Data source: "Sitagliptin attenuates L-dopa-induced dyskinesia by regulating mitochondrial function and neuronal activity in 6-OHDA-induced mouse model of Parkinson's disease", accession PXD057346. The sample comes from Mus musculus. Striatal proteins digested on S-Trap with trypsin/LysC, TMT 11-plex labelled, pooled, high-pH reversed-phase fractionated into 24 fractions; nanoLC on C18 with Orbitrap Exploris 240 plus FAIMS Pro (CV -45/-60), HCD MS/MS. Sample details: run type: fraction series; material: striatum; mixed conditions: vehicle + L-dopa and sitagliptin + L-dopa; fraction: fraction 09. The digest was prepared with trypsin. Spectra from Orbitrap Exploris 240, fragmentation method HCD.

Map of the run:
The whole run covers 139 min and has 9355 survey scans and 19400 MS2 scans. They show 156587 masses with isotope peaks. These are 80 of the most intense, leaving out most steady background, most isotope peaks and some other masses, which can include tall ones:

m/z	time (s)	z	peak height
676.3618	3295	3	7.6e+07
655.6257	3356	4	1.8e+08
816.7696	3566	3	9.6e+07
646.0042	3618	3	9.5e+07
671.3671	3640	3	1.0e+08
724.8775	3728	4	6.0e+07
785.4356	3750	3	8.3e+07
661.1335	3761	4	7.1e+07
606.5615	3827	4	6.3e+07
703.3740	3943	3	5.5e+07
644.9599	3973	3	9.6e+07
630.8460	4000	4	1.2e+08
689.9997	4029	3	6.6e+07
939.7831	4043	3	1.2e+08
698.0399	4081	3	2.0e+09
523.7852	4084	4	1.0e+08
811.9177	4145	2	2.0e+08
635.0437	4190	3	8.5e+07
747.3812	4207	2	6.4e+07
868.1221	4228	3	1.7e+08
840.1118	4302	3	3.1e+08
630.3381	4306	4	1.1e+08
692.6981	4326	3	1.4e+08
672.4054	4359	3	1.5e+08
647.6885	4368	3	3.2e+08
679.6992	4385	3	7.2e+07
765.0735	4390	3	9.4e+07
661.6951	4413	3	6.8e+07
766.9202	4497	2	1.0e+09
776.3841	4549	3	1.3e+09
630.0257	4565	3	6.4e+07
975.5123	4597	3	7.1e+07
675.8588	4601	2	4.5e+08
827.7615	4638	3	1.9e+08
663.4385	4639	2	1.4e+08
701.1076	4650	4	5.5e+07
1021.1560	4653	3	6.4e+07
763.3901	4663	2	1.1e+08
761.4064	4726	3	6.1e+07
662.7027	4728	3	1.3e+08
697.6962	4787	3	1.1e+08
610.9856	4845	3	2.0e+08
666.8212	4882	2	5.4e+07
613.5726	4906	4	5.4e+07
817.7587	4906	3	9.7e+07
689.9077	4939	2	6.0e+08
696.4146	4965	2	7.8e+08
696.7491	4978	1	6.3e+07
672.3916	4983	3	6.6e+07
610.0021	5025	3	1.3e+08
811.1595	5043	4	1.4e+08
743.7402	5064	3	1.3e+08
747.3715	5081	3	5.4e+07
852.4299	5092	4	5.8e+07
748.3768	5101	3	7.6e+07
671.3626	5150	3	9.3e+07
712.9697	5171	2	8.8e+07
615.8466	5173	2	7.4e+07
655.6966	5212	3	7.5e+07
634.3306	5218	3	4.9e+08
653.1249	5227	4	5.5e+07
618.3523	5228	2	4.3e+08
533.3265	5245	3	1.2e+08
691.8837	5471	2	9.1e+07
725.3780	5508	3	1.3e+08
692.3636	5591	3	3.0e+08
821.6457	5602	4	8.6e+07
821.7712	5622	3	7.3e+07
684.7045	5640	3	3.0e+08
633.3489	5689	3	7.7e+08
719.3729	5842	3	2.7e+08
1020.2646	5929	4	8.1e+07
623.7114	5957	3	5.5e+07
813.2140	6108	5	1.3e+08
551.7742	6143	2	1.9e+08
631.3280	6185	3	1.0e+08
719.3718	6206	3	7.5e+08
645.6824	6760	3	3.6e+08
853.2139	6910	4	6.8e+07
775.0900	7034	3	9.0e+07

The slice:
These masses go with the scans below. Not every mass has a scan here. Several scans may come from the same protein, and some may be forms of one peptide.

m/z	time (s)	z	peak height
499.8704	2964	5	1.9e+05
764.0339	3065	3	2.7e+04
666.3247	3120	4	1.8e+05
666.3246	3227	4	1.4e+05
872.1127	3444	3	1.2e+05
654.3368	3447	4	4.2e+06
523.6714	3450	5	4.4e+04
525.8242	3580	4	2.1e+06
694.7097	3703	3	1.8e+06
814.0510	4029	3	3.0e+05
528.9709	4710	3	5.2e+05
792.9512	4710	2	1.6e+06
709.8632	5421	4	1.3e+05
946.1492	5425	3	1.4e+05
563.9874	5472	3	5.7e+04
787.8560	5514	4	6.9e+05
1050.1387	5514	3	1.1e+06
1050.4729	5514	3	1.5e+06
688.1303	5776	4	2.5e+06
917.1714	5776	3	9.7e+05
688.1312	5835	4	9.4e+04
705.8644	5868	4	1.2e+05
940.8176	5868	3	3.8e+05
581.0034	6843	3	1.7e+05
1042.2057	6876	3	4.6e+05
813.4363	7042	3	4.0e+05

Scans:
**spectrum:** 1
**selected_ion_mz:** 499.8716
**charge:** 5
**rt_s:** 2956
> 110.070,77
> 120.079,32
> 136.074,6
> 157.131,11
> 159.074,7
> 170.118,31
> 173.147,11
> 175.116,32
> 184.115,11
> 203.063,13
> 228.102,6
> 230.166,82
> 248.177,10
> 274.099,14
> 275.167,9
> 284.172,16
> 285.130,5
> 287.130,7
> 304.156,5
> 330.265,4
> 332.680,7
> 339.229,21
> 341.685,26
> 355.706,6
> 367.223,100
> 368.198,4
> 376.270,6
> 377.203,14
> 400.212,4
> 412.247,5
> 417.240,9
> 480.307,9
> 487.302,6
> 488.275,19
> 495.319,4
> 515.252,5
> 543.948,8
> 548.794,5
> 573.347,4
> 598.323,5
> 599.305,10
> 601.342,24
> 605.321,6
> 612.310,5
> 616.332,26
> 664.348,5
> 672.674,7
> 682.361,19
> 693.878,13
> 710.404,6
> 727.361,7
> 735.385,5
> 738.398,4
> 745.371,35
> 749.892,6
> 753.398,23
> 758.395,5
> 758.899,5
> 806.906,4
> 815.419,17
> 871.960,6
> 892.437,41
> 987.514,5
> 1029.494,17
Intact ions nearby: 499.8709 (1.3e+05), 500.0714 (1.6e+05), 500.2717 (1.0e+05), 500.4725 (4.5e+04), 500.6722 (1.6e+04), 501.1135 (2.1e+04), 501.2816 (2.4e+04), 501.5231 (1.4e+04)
Marked peaks: y1 +R at 175.116; y2 +E at 304.156; y3 +I at 417.240; y4 +A at 488.275; y5 +Q at 616.332; y6 +E at 745.371; y7 +F at 892.437; y8 +H at 1029.494; y8++ at 515.252; y9++ +K[TMT6plex] at 693.878; y10++ +E at 758.395; y11++ +N at 815.419; y11+++ at 543.948; y12++ +I at 871.960; y13+++ +A at 605.321; y15+++ +SD at 672.674; b1 +[TMT6plex]-H at 367.223; b1++ at 184.115; b2 +L at 480.307; b3++ +S at 284.172; b4 +D at 682.361; b4++ at 341.685; b5 +A at 753.398; b5++ at 377.203; y2-NH3 at 287.130; y3-NH3 at 400.212; y5-H2O at 598.323; y5-NH3 at 599.305; y6-H2O at 727.361; y10-NH3++ at 749.892; y11-NH3++ at 806.906; b3-H2O++ at 275.167; b4-H2O at 664.348; b4-H2O++ at 332.680; b5-H2O at 735.385; b5-H2O++ at 368.198; a1 at 339.229; SD internal at 203.063; SDA internal at 274.099; HF internal at 285.130; EK[TMT6plex] internal at 487.302; K[TMT6plex]H internal at 495.319; NEK[TMT6plex] internal at 601.342; NEK[TMT6plex]H internal at 738.398; Imm-H at 110.070; Imm-F at 120.079; cleaved tag at 230.166; y10++ isotope at 758.899
Sequence: [TMT6plex]-HLSDAINEK[TMT6plex]HFEQAIER
Reliability: highly likely, 90%
Also possible: none close
Protein: Mitochondrial inner membrane m-AAA protease component AFG3L2 (Afg3l2, Q8JZQ2)

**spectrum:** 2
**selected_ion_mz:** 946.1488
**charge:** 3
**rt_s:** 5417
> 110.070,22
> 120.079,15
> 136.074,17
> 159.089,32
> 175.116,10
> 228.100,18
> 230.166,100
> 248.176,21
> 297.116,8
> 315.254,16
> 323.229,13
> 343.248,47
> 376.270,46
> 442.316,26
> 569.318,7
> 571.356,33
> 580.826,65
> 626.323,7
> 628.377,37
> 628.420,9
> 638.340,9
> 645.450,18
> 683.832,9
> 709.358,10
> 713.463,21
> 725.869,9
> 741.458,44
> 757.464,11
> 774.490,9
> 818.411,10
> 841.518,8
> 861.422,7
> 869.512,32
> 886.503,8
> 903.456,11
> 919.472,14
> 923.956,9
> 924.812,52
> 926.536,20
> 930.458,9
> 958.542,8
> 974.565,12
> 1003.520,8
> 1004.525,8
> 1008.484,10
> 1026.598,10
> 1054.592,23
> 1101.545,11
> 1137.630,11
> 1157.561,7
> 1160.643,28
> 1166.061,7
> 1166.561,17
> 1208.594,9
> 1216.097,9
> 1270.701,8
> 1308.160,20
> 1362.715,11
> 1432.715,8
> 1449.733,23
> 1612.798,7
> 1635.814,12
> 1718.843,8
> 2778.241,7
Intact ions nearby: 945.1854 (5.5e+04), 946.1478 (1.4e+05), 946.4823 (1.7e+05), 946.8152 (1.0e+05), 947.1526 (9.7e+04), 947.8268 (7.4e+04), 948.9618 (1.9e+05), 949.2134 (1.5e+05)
Marked peaks: y1 +K[TMT6plex] at 376.270; y3 +LR at 645.450; y3++ at 323.229; y4 +E at 774.490; y6 +AE at 974.565; y7 +W at 1160.643; y7++ at 580.826; y8++ +D at 638.340; y10 +SS at 1449.733; y11 +W at 1635.814; y11++ at 818.411; b1 +[TMT6plex]-L at 343.248; b2 +V at 442.316; b3 +E at 571.356; b4 +G at 628.377; b5 +L at 741.458; b6 +Q at 869.512; b7 +G at 926.536; b8 +Q at 1054.592; y3-NH3 at 628.420; y4-NH3 at 757.464; y5-NH3 at 886.503; y10-NH3 at 1432.715; y12-CH4SO at 1718.843; b9-CH4SO at 1137.630; b13-CH4SO at 1612.798; a1 at 315.254; a5 at 713.463; a6 at 841.518; a8 at 1026.598; precursor-CH4SO+++ at 924.812; Imm-W at 159.089; cleaved tag at 230.166
Sequence: [TMT6plex]-LVEGLQGQM[Oxidation]WSSDWAEELRK[TMT6plex]
Reliability: almost certain, 99%
Also possible: none close
Protein: 2-hydroxyacyl-CoA lyase 2 (Ilvbl, Q8BU33)

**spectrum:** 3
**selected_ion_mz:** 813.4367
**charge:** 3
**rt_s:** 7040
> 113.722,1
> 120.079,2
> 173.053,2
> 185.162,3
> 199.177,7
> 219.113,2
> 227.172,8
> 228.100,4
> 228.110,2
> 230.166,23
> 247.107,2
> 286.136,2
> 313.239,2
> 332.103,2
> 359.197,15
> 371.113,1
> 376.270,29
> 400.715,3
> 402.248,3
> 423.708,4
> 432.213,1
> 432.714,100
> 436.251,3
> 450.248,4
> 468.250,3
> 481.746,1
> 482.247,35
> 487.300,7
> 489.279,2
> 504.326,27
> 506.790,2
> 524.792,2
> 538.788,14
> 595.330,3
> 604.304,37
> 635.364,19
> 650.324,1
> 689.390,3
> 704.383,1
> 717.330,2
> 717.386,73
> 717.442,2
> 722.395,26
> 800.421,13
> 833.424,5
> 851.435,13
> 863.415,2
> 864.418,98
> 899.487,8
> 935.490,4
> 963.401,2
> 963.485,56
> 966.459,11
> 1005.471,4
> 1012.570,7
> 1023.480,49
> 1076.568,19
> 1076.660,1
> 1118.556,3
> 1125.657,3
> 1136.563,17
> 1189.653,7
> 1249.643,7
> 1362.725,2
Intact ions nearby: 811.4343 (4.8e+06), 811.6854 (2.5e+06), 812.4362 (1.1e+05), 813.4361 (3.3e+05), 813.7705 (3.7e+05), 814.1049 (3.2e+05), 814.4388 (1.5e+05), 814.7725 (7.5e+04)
Marked peaks: y1 +K[TMT6plex] at 376.270; y2 +Q at 504.326; y3 +M at 635.364; y4 +S at 722.395; y5 +E at 851.435; y6 +D at 966.459; y7 +G at 1023.480; y8 +L at 1136.563; y9 +L at 1249.643; y10 +L at 1362.725; b2 +[TMT6plex]-TA at 402.248; b3 +S at 489.279; b4 +D at 604.304; b5 +L at 717.386; b6 +M[Oxidation] at 864.418; b7 +V at 963.485; b8 +L at 1076.568; b9 +L at 1189.653; y2-NH3 at 487.300; y4-H2O at 704.383; y5-H2O at 833.424; y7-H2O at 1005.471; y8-H2O at 1118.556; b6-CH4SO at 800.421; b7-CH4SO at 899.487; b8-CH4SO at 1012.570; b9-CH4SO at 1125.657; a5 at 689.390; a7 at 935.490; GD internal at 173.053; LL-CO internal at 199.177; M[Oxidation]V-CO internal at 219.113; LL internal at 227.172; M[Oxidation]V internal at 247.107; LGD internal at 286.136; DES internal at 332.103; cleaved tag at 230.166
Sequence: [TMT6plex]-TASDLM[Oxidation]VLLLLGDESMQK[TMT6plex]
Reliability: almost certain, 99%
Also possible: none close
Protein: Rap1 GTPase-GDP dissociation stimulator 1 (Rap1gds1, E9Q912)

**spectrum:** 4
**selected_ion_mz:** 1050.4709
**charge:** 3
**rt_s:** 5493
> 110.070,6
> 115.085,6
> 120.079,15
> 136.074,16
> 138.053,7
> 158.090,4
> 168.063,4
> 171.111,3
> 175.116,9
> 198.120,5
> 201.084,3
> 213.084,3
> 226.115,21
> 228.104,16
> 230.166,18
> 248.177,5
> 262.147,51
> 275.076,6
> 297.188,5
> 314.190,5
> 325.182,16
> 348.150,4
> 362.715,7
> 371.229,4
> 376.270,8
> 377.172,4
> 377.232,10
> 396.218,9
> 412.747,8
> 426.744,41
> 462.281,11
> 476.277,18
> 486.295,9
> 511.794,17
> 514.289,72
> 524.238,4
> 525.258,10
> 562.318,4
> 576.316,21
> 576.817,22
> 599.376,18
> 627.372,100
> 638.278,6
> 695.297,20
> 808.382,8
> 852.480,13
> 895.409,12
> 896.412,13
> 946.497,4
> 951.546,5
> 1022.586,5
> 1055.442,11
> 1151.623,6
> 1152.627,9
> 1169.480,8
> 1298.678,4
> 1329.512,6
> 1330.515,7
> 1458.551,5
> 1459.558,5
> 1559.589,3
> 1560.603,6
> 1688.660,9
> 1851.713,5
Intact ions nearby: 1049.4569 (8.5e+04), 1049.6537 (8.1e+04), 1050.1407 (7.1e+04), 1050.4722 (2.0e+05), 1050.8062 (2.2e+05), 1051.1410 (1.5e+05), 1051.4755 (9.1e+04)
Marked peaks: y1 +R at 175.116; y2 +S at 262.147; y3 +D at 377.172; y4 +F at 524.238; y5 +N at 638.278; y6 +G at 695.297; y6++ at 348.150; y7 +L at 808.382; y8 +S at 895.409; y9 +C[Carbamidomethyl] at 1055.442; y10 +N at 1169.480; y11 +C[Carbamidomethyl] at 1329.512; y12 +E at 1458.551; y13 +T at 1559.589; b1 +[TMT6plex]-F at 377.232; b2 +H at 514.289; b3 +I at 627.372; b3++ at 314.190; b4++ +P at 362.715; b5 +Q at 852.480; b5++ at 426.744; b6 +V at 951.546; b6++ at 476.277; b7 +A at 1022.586; b7++ at 511.794; b8 +E at 1151.623; b8++ at 576.316; b9 +F at 1298.678; y1-NH3 at 158.090; a2 at 486.295; a3 at 599.376; VA internal at 171.111; PQ-CO internal at 198.120; AE internal at 201.084; PQ internal at 226.115; C[Carbamidomethyl]N internal at 275.076; PQV internal at 325.182; PQVA internal at 396.218; PQVAE internal at 525.258; Imm-H at 110.070; Imm-F at 120.079; Imm-Y at 136.074; cleaved tag at 230.166; b8++ isotope at 576.817; y8 isotope at 896.412; b8 isotope at 1152.627; y11 isotope at 1330.515; y12 isotope at 1459.558; y13 isotope at 1560.603
Sequence: [TMT6plex]-FHIPQVAEFYGATEC[Carbamidomethyl]NC[Carbamidomethyl]SLGNFDSR via the M+1 peak
Reliability: more likely than not, 70%
Also possible: none close
Protein: Long-chain fatty acid transport protein 4 (Slc27a4, Q91VE0), if the peptide is right

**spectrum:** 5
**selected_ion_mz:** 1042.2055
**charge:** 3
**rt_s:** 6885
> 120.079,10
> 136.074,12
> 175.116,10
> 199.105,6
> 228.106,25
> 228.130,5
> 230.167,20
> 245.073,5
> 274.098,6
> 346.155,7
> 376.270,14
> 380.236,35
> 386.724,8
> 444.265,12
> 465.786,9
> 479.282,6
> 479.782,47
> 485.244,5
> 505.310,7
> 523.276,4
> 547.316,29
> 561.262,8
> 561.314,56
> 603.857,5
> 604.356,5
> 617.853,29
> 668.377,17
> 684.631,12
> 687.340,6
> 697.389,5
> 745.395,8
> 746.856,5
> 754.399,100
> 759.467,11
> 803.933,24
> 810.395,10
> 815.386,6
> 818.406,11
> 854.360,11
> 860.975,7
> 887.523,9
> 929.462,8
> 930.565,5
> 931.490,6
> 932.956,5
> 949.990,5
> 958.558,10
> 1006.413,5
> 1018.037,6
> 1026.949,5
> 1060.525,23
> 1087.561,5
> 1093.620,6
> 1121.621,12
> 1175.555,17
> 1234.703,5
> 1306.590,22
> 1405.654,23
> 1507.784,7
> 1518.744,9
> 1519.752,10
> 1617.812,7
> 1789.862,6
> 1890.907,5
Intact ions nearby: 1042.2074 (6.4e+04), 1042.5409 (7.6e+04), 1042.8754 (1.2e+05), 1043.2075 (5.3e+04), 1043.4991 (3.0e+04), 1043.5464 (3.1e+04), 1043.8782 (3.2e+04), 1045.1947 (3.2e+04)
Marked peaks: y1 +R at 175.116; y3 +YF at 485.244; y6 +GYL at 818.406; y7 +L at 931.490; y8 +E at 1060.525; y9 +D at 1175.555; y10 +M at 1306.590; y11 +V at 1405.654; y12 +L at 1518.744; y13 +V at 1617.812; y15 +GD at 1789.862; y16 +T at 1890.907; b3 +[TMT6plex]-K[TMT6plex]GD at 759.467; b3++ at 380.236; b4 +Q at 887.523; b4++ at 444.265; b5 +A at 958.558; b5++ at 479.782; b6 +Y at 1121.621; b6++ at 561.314; b7 +L at 1234.703; b7++ at 617.853; b8++ +T at 668.377; b10 +GD at 1507.784; b10++ at 754.399; b11++ +V at 803.933; b10-H2O++ at 745.395; a5 at 930.565; a6 at 1093.620; DE internal at 245.073; TGD internal at 274.098; Imm-F at 120.079; Imm-Y at 136.074; cleaved tag at 230.167; y12 isotope at 1519.752
Sequence: [TMT6plex]-K[TMT6plex]GDQAYLTGDVLVMDELGYLYFR
Reliability: almost certain, 99%
Also possible: none close
Protein: Long-chain fatty acid transport protein 4 (Slc27a4, Q91VE0)

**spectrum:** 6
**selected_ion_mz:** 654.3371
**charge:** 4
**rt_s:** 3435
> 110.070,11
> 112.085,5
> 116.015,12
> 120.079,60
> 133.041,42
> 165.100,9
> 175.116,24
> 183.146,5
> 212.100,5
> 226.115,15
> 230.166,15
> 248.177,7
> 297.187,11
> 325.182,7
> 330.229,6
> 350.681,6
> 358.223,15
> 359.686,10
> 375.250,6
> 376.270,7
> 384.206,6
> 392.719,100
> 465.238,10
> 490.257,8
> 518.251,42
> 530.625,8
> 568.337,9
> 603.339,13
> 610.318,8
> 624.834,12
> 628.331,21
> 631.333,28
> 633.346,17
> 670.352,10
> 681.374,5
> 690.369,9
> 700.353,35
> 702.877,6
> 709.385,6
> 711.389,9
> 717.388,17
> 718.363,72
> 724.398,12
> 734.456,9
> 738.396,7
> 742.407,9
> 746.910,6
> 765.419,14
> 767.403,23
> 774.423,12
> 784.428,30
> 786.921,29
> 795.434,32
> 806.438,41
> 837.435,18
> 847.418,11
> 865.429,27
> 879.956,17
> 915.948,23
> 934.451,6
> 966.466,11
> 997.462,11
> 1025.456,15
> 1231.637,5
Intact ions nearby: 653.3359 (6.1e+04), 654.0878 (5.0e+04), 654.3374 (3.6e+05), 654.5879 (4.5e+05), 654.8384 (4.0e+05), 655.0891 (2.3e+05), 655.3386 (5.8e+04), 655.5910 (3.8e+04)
Marked peaks: y1 +R at 175.116; y6 at 784.428; y6++ at 392.719; y10++ at 633.346; y12++ +GV at 711.389; y13++ +A at 746.910; y14++ +P at 795.434; y14+++ at 530.625; b1 +[TMT6plex]-Q at 358.223; b2 +C[Carbamidomethyl] at 518.251; b3 +L at 631.333; b4 +S at 718.363; b5 +F at 865.429; b6 +C[Carbamidomethyl] at 1025.456; b14++ at 915.948; y5-NH3 at 670.352; y6-NH3 at 767.403; y6-NH3++ at 384.206; y10-NH3++ at 624.834; y12-NH3++ at 702.877; y13-NH3++ at 738.396; y14-NH3++ at 786.921; b4-H2O at 700.353; b5-H2O at 847.418; a1 at 330.229; a2 at 490.257; a3 at 603.339; a4 at 690.369; a5 at 837.435; a6 at 997.462; PN internal at 212.100; PAG internal at 226.115; PNI internal at 325.182; PNIRE internal at 610.318; Imm-R-NH3 at 112.085; Imm-F at 120.079; Imm-C(cam) at 133.041; cleaved tag at 230.166
Sequence: [TMT6plex]-QC[Carbamidomethyl]LSFC[Carbamidomethyl]PAGVPIRDPNIRER
Reliability: almost certain, 99%
Also possible: none close
Protein: Lymphocyte antigen 6C1 (Ly6c1, P0CW02)

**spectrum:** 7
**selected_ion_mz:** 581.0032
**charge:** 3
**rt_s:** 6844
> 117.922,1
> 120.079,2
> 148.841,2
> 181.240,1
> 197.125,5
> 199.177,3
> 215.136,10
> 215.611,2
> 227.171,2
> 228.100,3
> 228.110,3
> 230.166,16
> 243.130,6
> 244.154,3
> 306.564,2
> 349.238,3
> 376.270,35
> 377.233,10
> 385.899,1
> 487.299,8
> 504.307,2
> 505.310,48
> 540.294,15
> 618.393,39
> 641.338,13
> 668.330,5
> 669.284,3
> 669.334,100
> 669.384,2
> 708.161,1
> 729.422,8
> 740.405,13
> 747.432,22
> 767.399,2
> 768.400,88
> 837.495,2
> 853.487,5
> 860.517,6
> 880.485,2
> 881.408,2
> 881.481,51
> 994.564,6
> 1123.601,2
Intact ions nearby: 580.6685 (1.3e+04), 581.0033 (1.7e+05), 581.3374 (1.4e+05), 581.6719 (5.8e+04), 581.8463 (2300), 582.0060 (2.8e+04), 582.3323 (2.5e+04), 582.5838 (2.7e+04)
Marked peaks: y1 +K[TMT6plex] at 376.270; y2 +E at 505.310; y3 +L at 618.393; y4 +E at 747.432; y5 +L at 860.517; b1 +[TMT6plex]-F at 377.233; b2 +Y at 540.294; b3 +E at 669.334; b4 +V at 768.400; b5 +L at 881.481; b6 +L at 994.564; b7 +E at 1123.601; y2-H2O at 487.299; y2-H2O++ at 244.154; y4-H2O at 729.422; a1 at 349.238; a3 at 641.338; a4 at 740.405; a5 at 853.487; LL-CO internal at 199.177; LE-CO internal at 215.136; LL internal at 227.171; LE internal at 243.130; Imm-F at 120.079; cleaved tag at 230.166
Sequence: [TMT6plex]-FYEVLLELEK[TMT6plex]
Reliability: almost certain, 99%
Also possible: none close
Protein: 3-keto-steroid reductase/17-beta-hydroxysteroid dehydrogenase 7 (Hsd17b7, O88736)

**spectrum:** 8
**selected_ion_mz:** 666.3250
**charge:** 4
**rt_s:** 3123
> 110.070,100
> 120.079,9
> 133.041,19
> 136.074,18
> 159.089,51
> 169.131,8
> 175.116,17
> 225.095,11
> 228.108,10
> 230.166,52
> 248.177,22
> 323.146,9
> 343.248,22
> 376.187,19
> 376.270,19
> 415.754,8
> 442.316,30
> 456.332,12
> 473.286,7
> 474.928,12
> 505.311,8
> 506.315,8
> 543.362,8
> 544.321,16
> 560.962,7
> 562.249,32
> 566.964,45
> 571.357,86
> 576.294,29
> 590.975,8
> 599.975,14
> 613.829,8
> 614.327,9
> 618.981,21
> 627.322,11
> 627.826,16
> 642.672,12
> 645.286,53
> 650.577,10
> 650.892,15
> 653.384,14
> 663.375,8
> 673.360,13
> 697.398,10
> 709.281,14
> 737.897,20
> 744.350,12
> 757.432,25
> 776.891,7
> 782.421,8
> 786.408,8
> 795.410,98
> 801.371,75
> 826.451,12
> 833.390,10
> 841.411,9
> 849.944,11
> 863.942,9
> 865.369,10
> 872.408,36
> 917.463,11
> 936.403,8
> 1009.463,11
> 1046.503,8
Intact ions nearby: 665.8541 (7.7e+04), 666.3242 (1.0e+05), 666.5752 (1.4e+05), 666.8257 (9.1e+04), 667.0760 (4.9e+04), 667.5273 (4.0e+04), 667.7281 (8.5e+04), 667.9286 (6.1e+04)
Marked peaks: y1 +R at 175.116; y3 +SN at 376.187; y5 +GE at 562.249; y6 +M[Oxidation] at 709.281; y8 +GV at 865.369; y9 +A at 936.403; b1 +[TMT6plex]-L at 343.248; b2 +V at 442.316; b3 +E at 571.357; b4 +W at 757.432; b5 +C[Carbamidomethyl] at 917.463; b6 +E at 1046.503; b8++ +AK[TMT6plex] at 737.897; b9++ +D at 795.410; b10++ +H at 863.942; b10+++ at 576.294; b11+++ +A at 599.975; b12+++ +G at 618.981; y6-CH4SO at 645.286; y7-CH4SO at 744.350; y8-CH4SO at 801.371; y9-CH4SO at 872.408; y10-CH4SO at 1009.463; b9-H2O++ at 786.408; a3 at 543.362; K[TMT6plex]D internal at 473.286; AK[TMT6plex]D internal at 544.321; EAK[TMT6plex]D internal at 673.360; Imm-H at 110.070; Imm-C(cam) at 133.041; Imm-W at 159.089; cleaved tag at 230.166
Sequence: [TMT6plex]-LVEWC[Carbamidomethyl]EAK[TMT6plex]DHAGVM[Oxidation]GESNR
Reliability: almost certain, 99%
Also possible: none close
Protein: Rap1 GTPase-GDP dissociation stimulator 1 (Rap1gds1, E9Q912)

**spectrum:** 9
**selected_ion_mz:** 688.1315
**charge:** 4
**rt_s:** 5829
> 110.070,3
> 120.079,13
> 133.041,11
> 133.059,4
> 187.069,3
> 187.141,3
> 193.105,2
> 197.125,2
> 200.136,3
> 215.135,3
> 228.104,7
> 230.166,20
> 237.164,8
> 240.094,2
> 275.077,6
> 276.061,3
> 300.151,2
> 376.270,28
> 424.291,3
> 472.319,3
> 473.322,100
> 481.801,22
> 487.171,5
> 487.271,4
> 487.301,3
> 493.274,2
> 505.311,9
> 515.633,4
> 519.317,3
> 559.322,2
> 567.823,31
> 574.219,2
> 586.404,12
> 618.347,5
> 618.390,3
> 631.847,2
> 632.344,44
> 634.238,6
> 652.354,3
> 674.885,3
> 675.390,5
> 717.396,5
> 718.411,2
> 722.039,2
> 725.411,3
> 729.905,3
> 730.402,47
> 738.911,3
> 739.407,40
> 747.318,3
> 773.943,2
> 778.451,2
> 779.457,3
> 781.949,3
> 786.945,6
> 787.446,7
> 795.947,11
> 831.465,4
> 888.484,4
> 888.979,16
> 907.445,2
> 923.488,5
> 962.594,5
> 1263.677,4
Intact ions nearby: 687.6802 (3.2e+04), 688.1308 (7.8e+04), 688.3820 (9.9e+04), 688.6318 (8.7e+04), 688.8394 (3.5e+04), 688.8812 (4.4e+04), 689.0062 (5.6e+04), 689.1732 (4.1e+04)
Marked peaks: y1 +K[TMT6plex] at 376.270; y2 +P at 473.322; y2++ at 237.164; y3 +L at 586.404; b3++ +[TMT6plex]-K[TMT6plex]FL at 424.291; b4 +D at 962.594; b4++ at 481.801; b6++ +GD at 567.823; b7 +E at 1263.677; b7++ at 632.344; b9++ +LT at 739.407; b10++ +L at 795.947; b11++ +A at 831.465; b12++ +D at 888.979; b9-H2O++ at 730.402; b10-H2O++ at 786.945; AD internal at 187.069; LT-CO internal at 187.141; LT-H2O internal at 197.125; LT internal at 215.135; C[Carbamidomethyl]N internal at 275.077; DC[Carbamidomethyl] internal at 276.061; LAD internal at 300.151; Imm-F at 120.079; Imm-C(cam) at 133.041; cleaved tag at 230.166; b10-H2O++ isotope at 787.446
Sequence: [TMT6plex]-K[TMT6plex]FLDGDELTLADC[Carbamidomethyl]NLLPK[TMT6plex]
Reliability: almost certain, 99%
Also possible: none close
Protein: Chloride intracellular channel protein 6 (Clic6, Q8BHB9) (or a close relative)

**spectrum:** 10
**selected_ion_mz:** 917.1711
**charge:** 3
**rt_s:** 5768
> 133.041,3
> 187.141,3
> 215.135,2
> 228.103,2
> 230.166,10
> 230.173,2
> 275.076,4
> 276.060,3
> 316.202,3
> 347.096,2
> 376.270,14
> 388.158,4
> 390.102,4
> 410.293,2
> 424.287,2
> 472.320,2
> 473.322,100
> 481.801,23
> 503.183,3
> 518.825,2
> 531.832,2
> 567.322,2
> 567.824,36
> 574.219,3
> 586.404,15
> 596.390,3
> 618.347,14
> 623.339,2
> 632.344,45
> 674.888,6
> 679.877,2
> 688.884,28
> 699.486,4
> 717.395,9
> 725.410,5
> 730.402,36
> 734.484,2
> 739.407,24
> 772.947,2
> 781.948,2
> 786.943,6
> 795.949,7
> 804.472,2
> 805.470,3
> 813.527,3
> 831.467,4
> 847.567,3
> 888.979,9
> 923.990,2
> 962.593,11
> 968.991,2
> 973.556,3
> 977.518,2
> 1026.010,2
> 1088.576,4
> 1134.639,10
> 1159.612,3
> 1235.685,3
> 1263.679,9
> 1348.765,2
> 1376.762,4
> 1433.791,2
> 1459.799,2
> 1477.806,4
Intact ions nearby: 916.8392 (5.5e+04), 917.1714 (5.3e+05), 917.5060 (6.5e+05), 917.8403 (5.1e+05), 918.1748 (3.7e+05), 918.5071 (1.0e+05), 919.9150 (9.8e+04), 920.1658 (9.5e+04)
The same neutral mass as scan 9, in a different charge state. Recurring here: scan 9's b7++, b9++, b10++, b11++, b12++, y1, y2 and y3.
Marked peaks: y1 +K[TMT6plex] at 376.270; y2 +P at 473.322; y3 +L at 586.404; y4 +L at 699.486; y5 +N at 813.527; y6 +C[Carbamidomethyl] at 973.556; y7 +D at 1088.576; y8 +A at 1159.612; b2 +[TMT6plex]-K[TMT6plex]F at 734.484; b3 +L at 847.567; b3++ at 424.287; b4 +D at 962.593; b4++ at 481.801; b6 +GD at 1134.639; b6++ at 567.824; b7 +E at 1263.679; b7++ at 632.344; b8 +L at 1376.762; b8++ at 688.884; b9 +T at 1477.806; b9++ at 739.407; b10++ +L at 795.949; b11++ +A at 831.467; b12++ +D at 888.979; b13++ +C[Carbamidomethyl] at 968.991; b14++ +N at 1026.010; b7-H2O++ at 623.339; b8-H2O++ at 679.877; b9-H2O at 1459.799; b9-H2O++ at 730.402; b10-H2O++ at 786.943; a7 at 1235.685; a8 at 1348.765; LT-CO internal at 187.141; LT internal at 215.135; C[Carbamidomethyl]N internal at 275.076; DC[Carbamidomethyl] internal at 276.060; ADC[Carbamidomethyl] internal at 347.096; C[Carbamidomethyl]NL internal at 388.158; DC[Carbamidomethyl]N internal at 390.102; DC[Carbamidomethyl]NL internal at 503.183; Imm-C(cam) at 133.041; cleaved tag at 230.166
Sequence: [TMT6plex]-K[TMT6plex]FLDGDELTLADC[Carbamidomethyl]NLLPK[TMT6plex]
Reliability: almost certain, 99%
Also possible: none close
Protein: Chloride intracellular channel protein 6 (Clic6, Q8BHB9) (or a close relative)

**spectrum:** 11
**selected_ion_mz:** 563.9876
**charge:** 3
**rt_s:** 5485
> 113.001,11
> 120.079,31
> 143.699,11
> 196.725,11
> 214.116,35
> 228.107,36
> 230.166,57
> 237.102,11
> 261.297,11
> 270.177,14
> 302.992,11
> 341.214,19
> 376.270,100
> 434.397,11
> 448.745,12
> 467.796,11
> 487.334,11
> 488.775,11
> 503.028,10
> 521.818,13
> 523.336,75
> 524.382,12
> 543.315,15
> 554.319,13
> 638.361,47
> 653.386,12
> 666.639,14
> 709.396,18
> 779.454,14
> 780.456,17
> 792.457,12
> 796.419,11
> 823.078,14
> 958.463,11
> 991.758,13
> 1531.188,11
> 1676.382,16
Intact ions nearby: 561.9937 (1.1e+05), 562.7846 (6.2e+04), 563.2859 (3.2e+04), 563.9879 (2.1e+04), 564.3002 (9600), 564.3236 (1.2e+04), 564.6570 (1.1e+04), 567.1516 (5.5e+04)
Marked peaks: y1 +K[TMT6plex] at 376.270; y2 +F at 523.336; y3 +D at 638.361; y4 +A at 709.396; b2 +VN at 214.116; b6 at 554.319; b7 +V at 653.386; GLV internal at 270.177; VAGL internal at 341.214; Imm-F at 120.079; cleaved tag at 230.166
Sequence: VNVAGLVLAGSADFK[TMT6plex]
Reliability: almost certain, 99%
Also possible: none close
Protein: Eukaryotic peptide chain release factor subunit 1 (Etf1, Q8BWY3)

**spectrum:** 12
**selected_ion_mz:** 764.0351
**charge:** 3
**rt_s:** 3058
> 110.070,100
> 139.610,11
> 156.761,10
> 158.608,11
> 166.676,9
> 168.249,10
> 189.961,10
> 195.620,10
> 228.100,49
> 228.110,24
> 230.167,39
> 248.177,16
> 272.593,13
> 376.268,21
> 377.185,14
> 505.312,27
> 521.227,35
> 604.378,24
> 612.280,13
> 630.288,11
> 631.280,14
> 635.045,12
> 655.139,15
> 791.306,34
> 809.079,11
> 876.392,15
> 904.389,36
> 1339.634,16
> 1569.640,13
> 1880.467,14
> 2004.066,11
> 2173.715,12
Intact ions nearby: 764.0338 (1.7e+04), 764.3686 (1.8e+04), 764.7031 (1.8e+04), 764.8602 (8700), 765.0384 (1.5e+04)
Marked peaks: y1 +K[TMT6plex] at 376.268; y2 +E at 505.312; y3 +V at 604.378; b4 at 631.280; b5 +C[Carbamidomethyl] at 791.306; b6 +I at 904.389; b7++ +H at 521.227; a6 at 876.392; Imm-H at 110.070; cleaved tag at 230.167
Sequence: [TMT6plex]-N[Deamidated]DGNC[Carbamidomethyl]IHM[Oxidation]VDNGIVEK[TMT6plex]
Reliability: about even, 45%
Also possible: [TMT6plex]-NDGN[Deamidated]C[Carbamidomethyl]IHM[Oxidation]VDNGIVEK[TMT6plex] [about even, 40%]
Protein: Rap1 GTPase-GDP dissociation stimulator 1 (Rap1gds1, E9Q912)

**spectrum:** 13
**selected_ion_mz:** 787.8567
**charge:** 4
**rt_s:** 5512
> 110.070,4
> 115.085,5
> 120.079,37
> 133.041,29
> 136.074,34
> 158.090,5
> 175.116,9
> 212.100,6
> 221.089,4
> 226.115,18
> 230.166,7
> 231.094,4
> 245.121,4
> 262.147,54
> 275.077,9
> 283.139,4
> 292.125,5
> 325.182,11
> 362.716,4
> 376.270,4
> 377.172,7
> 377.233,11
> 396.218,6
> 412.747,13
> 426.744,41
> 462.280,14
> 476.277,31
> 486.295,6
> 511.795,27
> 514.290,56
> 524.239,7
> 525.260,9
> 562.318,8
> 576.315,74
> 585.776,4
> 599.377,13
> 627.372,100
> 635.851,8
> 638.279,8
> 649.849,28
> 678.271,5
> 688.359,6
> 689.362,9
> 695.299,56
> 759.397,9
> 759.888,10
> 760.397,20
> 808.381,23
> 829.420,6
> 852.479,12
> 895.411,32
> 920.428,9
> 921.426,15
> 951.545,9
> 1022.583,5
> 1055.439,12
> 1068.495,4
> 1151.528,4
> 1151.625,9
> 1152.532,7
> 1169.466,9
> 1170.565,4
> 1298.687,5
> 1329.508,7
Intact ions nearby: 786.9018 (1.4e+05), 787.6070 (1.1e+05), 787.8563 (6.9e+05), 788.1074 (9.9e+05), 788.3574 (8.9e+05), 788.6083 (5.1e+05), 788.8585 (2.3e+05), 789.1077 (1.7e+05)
Marked peaks: y1 +R at 175.116; y2 +S at 262.147; y3 +D at 377.172; y4 +F at 524.239; y5 +N at 638.279; y6 +G at 695.299; y7 +L at 808.381; y8 +S at 895.411; y9 +C[Carbamidomethyl] at 1055.439; y11 +C[Carbamidomethyl]N at 1329.508; b1 +[TMT6plex]-F at 377.233; b2 +H at 514.290; b3 +I at 627.372; b4++ +P at 362.716; b5 +Q at 852.479; b5++ at 426.744; b6 +V at 951.545; b6++ at 476.277; b7 +A at 1022.583; b7++ at 511.795; b8 +E at 1151.625; b8++ at 576.315; b9 +F at 1298.687; b9++ at 649.849; b11++ +YG at 759.888; y1-NH3 at 158.090; y2-NH3 at 245.121; y6-NH3 at 678.271; a2 at 486.295; a3 at 599.377; YG internal at 221.089; PQ internal at 226.115; TE internal at 231.094; C[Carbamidomethyl]N internal at 275.077; YGA internal at 292.125; PQV internal at 325.182; PQVA internal at 396.218; PQVAE internal at 525.260; Imm-H at 110.070; Imm-F at 120.079; Imm-C(cam) at 133.041; Imm-Y at 136.074; cleaved tag at 230.166
Sequence: [TMT6plex]-FHIPQVAEFYGATEC[Carbamidomethyl]NC[Carbamidomethyl]SLGNFDSR
Reliability: almost certain, 99%
Also possible: none close
Protein: Long-chain fatty acid transport protein 4 (Slc27a4, Q91VE0)

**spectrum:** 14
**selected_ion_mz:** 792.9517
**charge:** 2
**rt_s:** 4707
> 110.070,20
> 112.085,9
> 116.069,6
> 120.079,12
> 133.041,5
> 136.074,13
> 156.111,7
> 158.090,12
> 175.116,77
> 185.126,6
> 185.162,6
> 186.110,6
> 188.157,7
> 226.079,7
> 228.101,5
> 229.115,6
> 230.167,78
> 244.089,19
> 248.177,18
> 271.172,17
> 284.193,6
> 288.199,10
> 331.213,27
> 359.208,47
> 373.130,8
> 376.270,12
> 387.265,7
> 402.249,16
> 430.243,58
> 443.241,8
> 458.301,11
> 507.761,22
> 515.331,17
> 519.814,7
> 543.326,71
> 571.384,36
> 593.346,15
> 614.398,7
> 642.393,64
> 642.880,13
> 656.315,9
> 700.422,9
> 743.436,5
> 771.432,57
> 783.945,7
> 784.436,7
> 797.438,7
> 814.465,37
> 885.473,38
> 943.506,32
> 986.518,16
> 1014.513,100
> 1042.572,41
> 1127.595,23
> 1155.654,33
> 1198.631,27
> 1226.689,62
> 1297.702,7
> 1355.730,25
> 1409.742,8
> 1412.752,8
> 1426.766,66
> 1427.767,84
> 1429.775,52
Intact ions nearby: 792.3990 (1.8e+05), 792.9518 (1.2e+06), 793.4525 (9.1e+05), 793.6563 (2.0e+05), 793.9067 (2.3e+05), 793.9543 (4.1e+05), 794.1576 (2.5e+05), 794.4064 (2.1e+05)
Marked peaks: y1 +R at 175.116; y2 +L at 288.199; y3 +V at 387.265; y4 +A at 458.301; y5 +I at 571.384; y6 +E at 700.422; y7 +N at 814.465; y8 +E at 943.506; y9 +V at 1042.572; y10 +L at 1155.654; y11 +A at 1226.689; b1 +[TMT6plex]-E at 359.208; b2 +A at 430.243; b3 +L at 543.326; b4 +V at 642.393; b5 +E at 771.432; b6 +N at 885.473; b7 +E at 1014.513; b8 +I at 1127.595; b9 +A at 1198.631; b10 +V at 1297.702; y1-NH3 at 158.090; y2-NH3 at 271.172; y7-NH3 at 797.438; a1 at 331.213; a2 at 402.249; a3 at 515.331; a4 at 614.398; a5 at 743.436; a7 at 986.518; precursor-H2O++ at 783.945; precursor-NH3++ at 784.436; AL internal at 185.126; EN-H2O internal at 226.079; VE internal at 229.115; EN internal at 244.089; ALV internal at 284.193; ENE internal at 373.130; Imm-R-NH3 at 112.085; cleaved tag at 230.167
Sequence: [TMT6plex]-EALVENEIAVLR
Reliability: almost certain, 99%
Also possible: none close
Protein: Calcium/calmodulin-dependent protein kinase type 1B (Pnck, Q9QYK9)

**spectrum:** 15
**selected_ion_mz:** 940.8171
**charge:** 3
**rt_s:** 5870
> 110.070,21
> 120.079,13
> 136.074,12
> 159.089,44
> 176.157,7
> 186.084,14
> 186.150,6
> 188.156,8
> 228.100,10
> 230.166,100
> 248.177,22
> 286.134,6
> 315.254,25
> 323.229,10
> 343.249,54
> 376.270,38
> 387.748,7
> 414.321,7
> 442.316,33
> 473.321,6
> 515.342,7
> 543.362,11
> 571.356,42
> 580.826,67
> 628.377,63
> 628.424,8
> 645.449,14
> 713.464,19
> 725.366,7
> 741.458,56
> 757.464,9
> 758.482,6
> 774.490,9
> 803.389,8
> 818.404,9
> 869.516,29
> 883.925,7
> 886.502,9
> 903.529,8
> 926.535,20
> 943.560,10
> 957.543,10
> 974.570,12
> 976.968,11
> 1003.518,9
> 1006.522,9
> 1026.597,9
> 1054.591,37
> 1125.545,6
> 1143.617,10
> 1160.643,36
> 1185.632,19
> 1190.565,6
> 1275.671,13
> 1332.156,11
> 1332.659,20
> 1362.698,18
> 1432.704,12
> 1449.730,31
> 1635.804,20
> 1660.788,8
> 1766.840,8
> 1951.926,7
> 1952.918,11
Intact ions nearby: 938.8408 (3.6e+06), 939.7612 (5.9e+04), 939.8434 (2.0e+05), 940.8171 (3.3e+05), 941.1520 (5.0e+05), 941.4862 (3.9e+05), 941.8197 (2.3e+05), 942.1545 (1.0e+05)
Relative to scan 2, the neutral mass is about 16.00 Da lighter. The peaks in common include scan 2's y3++, y4, y6, y7, y7++, y10, y11 and y11++.
Marked peaks: y1 +K[TMT6plex] at 376.270; y3 +LR at 645.449; y3++ at 323.229; y4 +E at 774.490; y4++ at 387.748; y5 +E at 903.529; y6 +A at 974.570; y7 +W at 1160.643; y7++ at 580.826; y8 +D at 1275.671; y9 +S at 1362.698; y10 +S at 1449.730; y10++ at 725.366; y11 +W at 1635.804; y11++ at 818.404; y12 +M at 1766.840; y12++ at 883.925; y14 +GQ at 1951.926; y17++ +GLQ at 1125.545; b1 +[TMT6plex]-L at 343.249; b2 +V at 442.316; b3 +E at 571.356; b4 +G at 628.377; b5 +L at 741.458; b6 +Q at 869.516; b7 +G at 926.535; b8 +Q at 1054.591; b9 +M at 1185.632; b13 at 1660.788; y2-NH3 at 515.342; y3-NH3 at 628.424; y4-NH3 at 757.464; y5-NH3 at 886.502; y6-NH3 at 957.543; y7-NH3 at 1143.617; y10-NH3 at 1432.704; a1 at 315.254; a2 at 414.321; a3 at 543.362; a5 at 713.464; a8 at 1026.597; QG internal at 186.084; VEG internal at 286.134; Imm-W at 159.089; cleaved tag at 230.166; y14 isotope at 1952.918
Sequence: [TMT6plex]-LVEGLQGQMWSSDWAEELRK[TMT6plex]
Reliability: almost certain, 99%
Also possible: none close
Protein: 2-hydroxyacyl-CoA lyase 2 (Ilvbl, Q8BU33)

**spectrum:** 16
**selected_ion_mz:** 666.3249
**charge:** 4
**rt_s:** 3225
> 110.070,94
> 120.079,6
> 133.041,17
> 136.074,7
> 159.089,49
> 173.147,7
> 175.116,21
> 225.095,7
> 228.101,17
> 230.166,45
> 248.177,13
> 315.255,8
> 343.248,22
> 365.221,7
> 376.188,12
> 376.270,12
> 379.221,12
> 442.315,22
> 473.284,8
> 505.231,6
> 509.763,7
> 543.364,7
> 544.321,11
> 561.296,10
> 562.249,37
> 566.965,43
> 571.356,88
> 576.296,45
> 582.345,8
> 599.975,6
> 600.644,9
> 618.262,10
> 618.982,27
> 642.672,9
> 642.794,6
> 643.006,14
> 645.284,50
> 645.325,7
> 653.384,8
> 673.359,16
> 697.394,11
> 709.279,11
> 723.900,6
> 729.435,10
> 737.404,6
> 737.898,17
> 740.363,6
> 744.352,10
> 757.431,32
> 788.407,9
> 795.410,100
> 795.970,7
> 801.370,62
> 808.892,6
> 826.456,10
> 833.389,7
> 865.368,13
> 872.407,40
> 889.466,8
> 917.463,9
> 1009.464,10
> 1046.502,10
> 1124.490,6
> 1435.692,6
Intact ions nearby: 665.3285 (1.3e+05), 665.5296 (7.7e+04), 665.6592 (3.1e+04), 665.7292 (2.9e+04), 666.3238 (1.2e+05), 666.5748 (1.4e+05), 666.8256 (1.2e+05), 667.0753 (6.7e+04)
The same precursor as scan 8, but 2 min later. Recurring here: scan 8's b10+++, b11+++, b12+++, y1, y3, y5, y6 and y8.
Marked peaks: y1 +R at 175.116; y3 +SN at 376.188; y4 +E at 505.231; y5 +G at 562.249; y6 +M[Oxidation] at 709.279; y8 +GV at 865.368; y13++ at 808.892; b1 +[TMT6plex]-L at 343.248; b2 +V at 442.315; b3 +E at 571.356; b4 +W at 757.431; b5 +C[Carbamidomethyl] at 917.463; b6 +E at 1046.502; b8++ +AK[TMT6plex] at 737.898; b9++ +D at 795.410; b10+++ +H at 576.296; b11+++ +A at 599.975; b12+++ +G at 618.982; y6-CH4SO at 645.284; y7-CH4SO at 744.352; y8-CH4SO at 801.370; y9-CH4SO at 872.407; y10-CH4SO at 1009.464; y11-CH4SO at 1124.490; a1 at 315.255; a3 at 543.364; a4 at 729.435; a5 at 889.466; K[TMT6plex]D internal at 473.284; AK[TMT6plex]D internal at 544.321; EAK[TMT6plex]D internal at 673.359; Imm-H at 110.070; Imm-C(cam) at 133.041; Imm-W at 159.089; cleaved tag at 230.166
Sequence: [TMT6plex]-LVEWC[Carbamidomethyl]EAK[TMT6plex]DHAGVM[Oxidation]GESNR
Reliability: almost certain, 99%
Also possible: none close
Protein: Rap1 GTPase-GDP dissociation stimulator 1 (Rap1gds1, E9Q912)

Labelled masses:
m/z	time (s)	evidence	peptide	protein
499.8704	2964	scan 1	[TMT6plex]-HLSDAINEK[TMT6plex]HFEQAIER	Afg3l2
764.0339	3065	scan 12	[TMT6plex]-N[Deamidated]DGNC[Carbamidomethyl]IHM[Oxidation]VDNGIVEK[TMT6plex] (site uncertain)	Rap1gds1
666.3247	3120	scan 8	[TMT6plex]-LVEWC[Carbamidomethyl]EAK[TMT6plex]DHAGVM[Oxidation]GESNR	Rap1gds1
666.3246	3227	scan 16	[TMT6plex]-LVEWC[Carbamidomethyl]EAK[TMT6plex]DHAGVM[Oxidation]GESNR	Rap1gds1
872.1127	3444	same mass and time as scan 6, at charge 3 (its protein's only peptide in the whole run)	[TMT6plex]-QC[Carbamidomethyl]LSFC[Carbamidomethyl]PAGVPIRDPNIRER	Ly6c1 (rests on one peptide)
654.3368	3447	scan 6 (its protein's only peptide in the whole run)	[TMT6plex]-QC[Carbamidomethyl]LSFC[Carbamidomethyl]PAGVPIRDPNIRER	Ly6c1 (rests on one peptide)
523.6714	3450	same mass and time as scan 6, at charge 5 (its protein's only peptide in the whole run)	[TMT6plex]-QC[Carbamidomethyl]LSFC[Carbamidomethyl]PAGVPIRDPNIRER	Ly6c1 (rests on one peptide)
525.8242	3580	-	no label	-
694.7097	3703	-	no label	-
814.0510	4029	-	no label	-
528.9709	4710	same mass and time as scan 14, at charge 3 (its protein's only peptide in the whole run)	[TMT6plex]-EALVENEIAVLR	Pnck (rests on one peptide)
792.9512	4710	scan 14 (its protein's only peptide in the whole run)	[TMT6plex]-EALVENEIAVLR	Pnck (rests on one peptide)
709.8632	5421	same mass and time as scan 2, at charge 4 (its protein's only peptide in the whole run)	[TMT6plex]-LVEGLQGQM[Oxidation]WSSDWAEELRK[TMT6plex]	Ilvbl (rests on one peptide)
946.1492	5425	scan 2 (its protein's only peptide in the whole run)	[TMT6plex]-LVEGLQGQM[Oxidation]WSSDWAEELRK[TMT6plex]	Ilvbl (rests on one peptide)
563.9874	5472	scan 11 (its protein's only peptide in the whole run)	VNVAGLVLAGSADFK[TMT6plex]	Etf1 (rests on one peptide)
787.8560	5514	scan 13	[TMT6plex]-FHIPQVAEFYGATEC[Carbamidomethyl]NC[Carbamidomethyl]SLGNFDSR	Slc27a4
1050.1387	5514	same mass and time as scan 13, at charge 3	[TMT6plex]-FHIPQVAEFYGATEC[Carbamidomethyl]NC[Carbamidomethyl]SLGNFDSR	Slc27a4
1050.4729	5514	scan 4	[TMT6plex]-FHIPQVAEFYGATEC[Carbamidomethyl]NC[Carbamidomethyl]SLGNFDSR via the M+1 peak (uncertain)	Slc27a4, if the peptide is right
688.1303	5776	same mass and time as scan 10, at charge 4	[TMT6plex]-K[TMT6plex]FLDGDELTLADC[Carbamidomethyl]NLLPK[TMT6plex]	Clic6 (or a close relative)
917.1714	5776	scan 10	[TMT6plex]-K[TMT6plex]FLDGDELTLADC[Carbamidomethyl]NLLPK[TMT6plex]	Clic6 (or a close relative)
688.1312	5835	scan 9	[TMT6plex]-K[TMT6plex]FLDGDELTLADC[Carbamidomethyl]NLLPK[TMT6plex]	Clic6 (or a close relative)
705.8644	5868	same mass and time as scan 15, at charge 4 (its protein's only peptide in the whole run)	[TMT6plex]-LVEGLQGQMWSSDWAEELRK[TMT6plex]	Ilvbl (rests on one peptide)
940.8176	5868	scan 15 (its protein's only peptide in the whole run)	[TMT6plex]-LVEGLQGQMWSSDWAEELRK[TMT6plex]	Ilvbl (rests on one peptide)
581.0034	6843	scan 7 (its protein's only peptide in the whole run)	[TMT6plex]-FYEVLLELEK[TMT6plex]	Hsd17b7 (rests on one peptide)
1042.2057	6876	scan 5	[TMT6plex]-K[TMT6plex]GDQAYLTGDVLVMDELGYLYFR	Slc27a4
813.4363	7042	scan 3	[TMT6plex]-TASDLM[Oxidation]VLLLLGDESMQK[TMT6plex]	Rap1gds1

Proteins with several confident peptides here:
- Scans 3, 8, 12 and 16: 3 peptides of Rap1 GTPase-GDP dissociation stimulator 1 (Rap1gds1, E9Q912). These scans cover residues 291-308, 346-361 and 450-468 of its 607 residues.
- Scans 5 and 13: 2 peptides of Long-chain fatty acid transport protein 4 (Slc27a4, Q91VE0). These scans cover residues 375-399 and 480-502 of its 643 residues. Scan 4 may belong here too.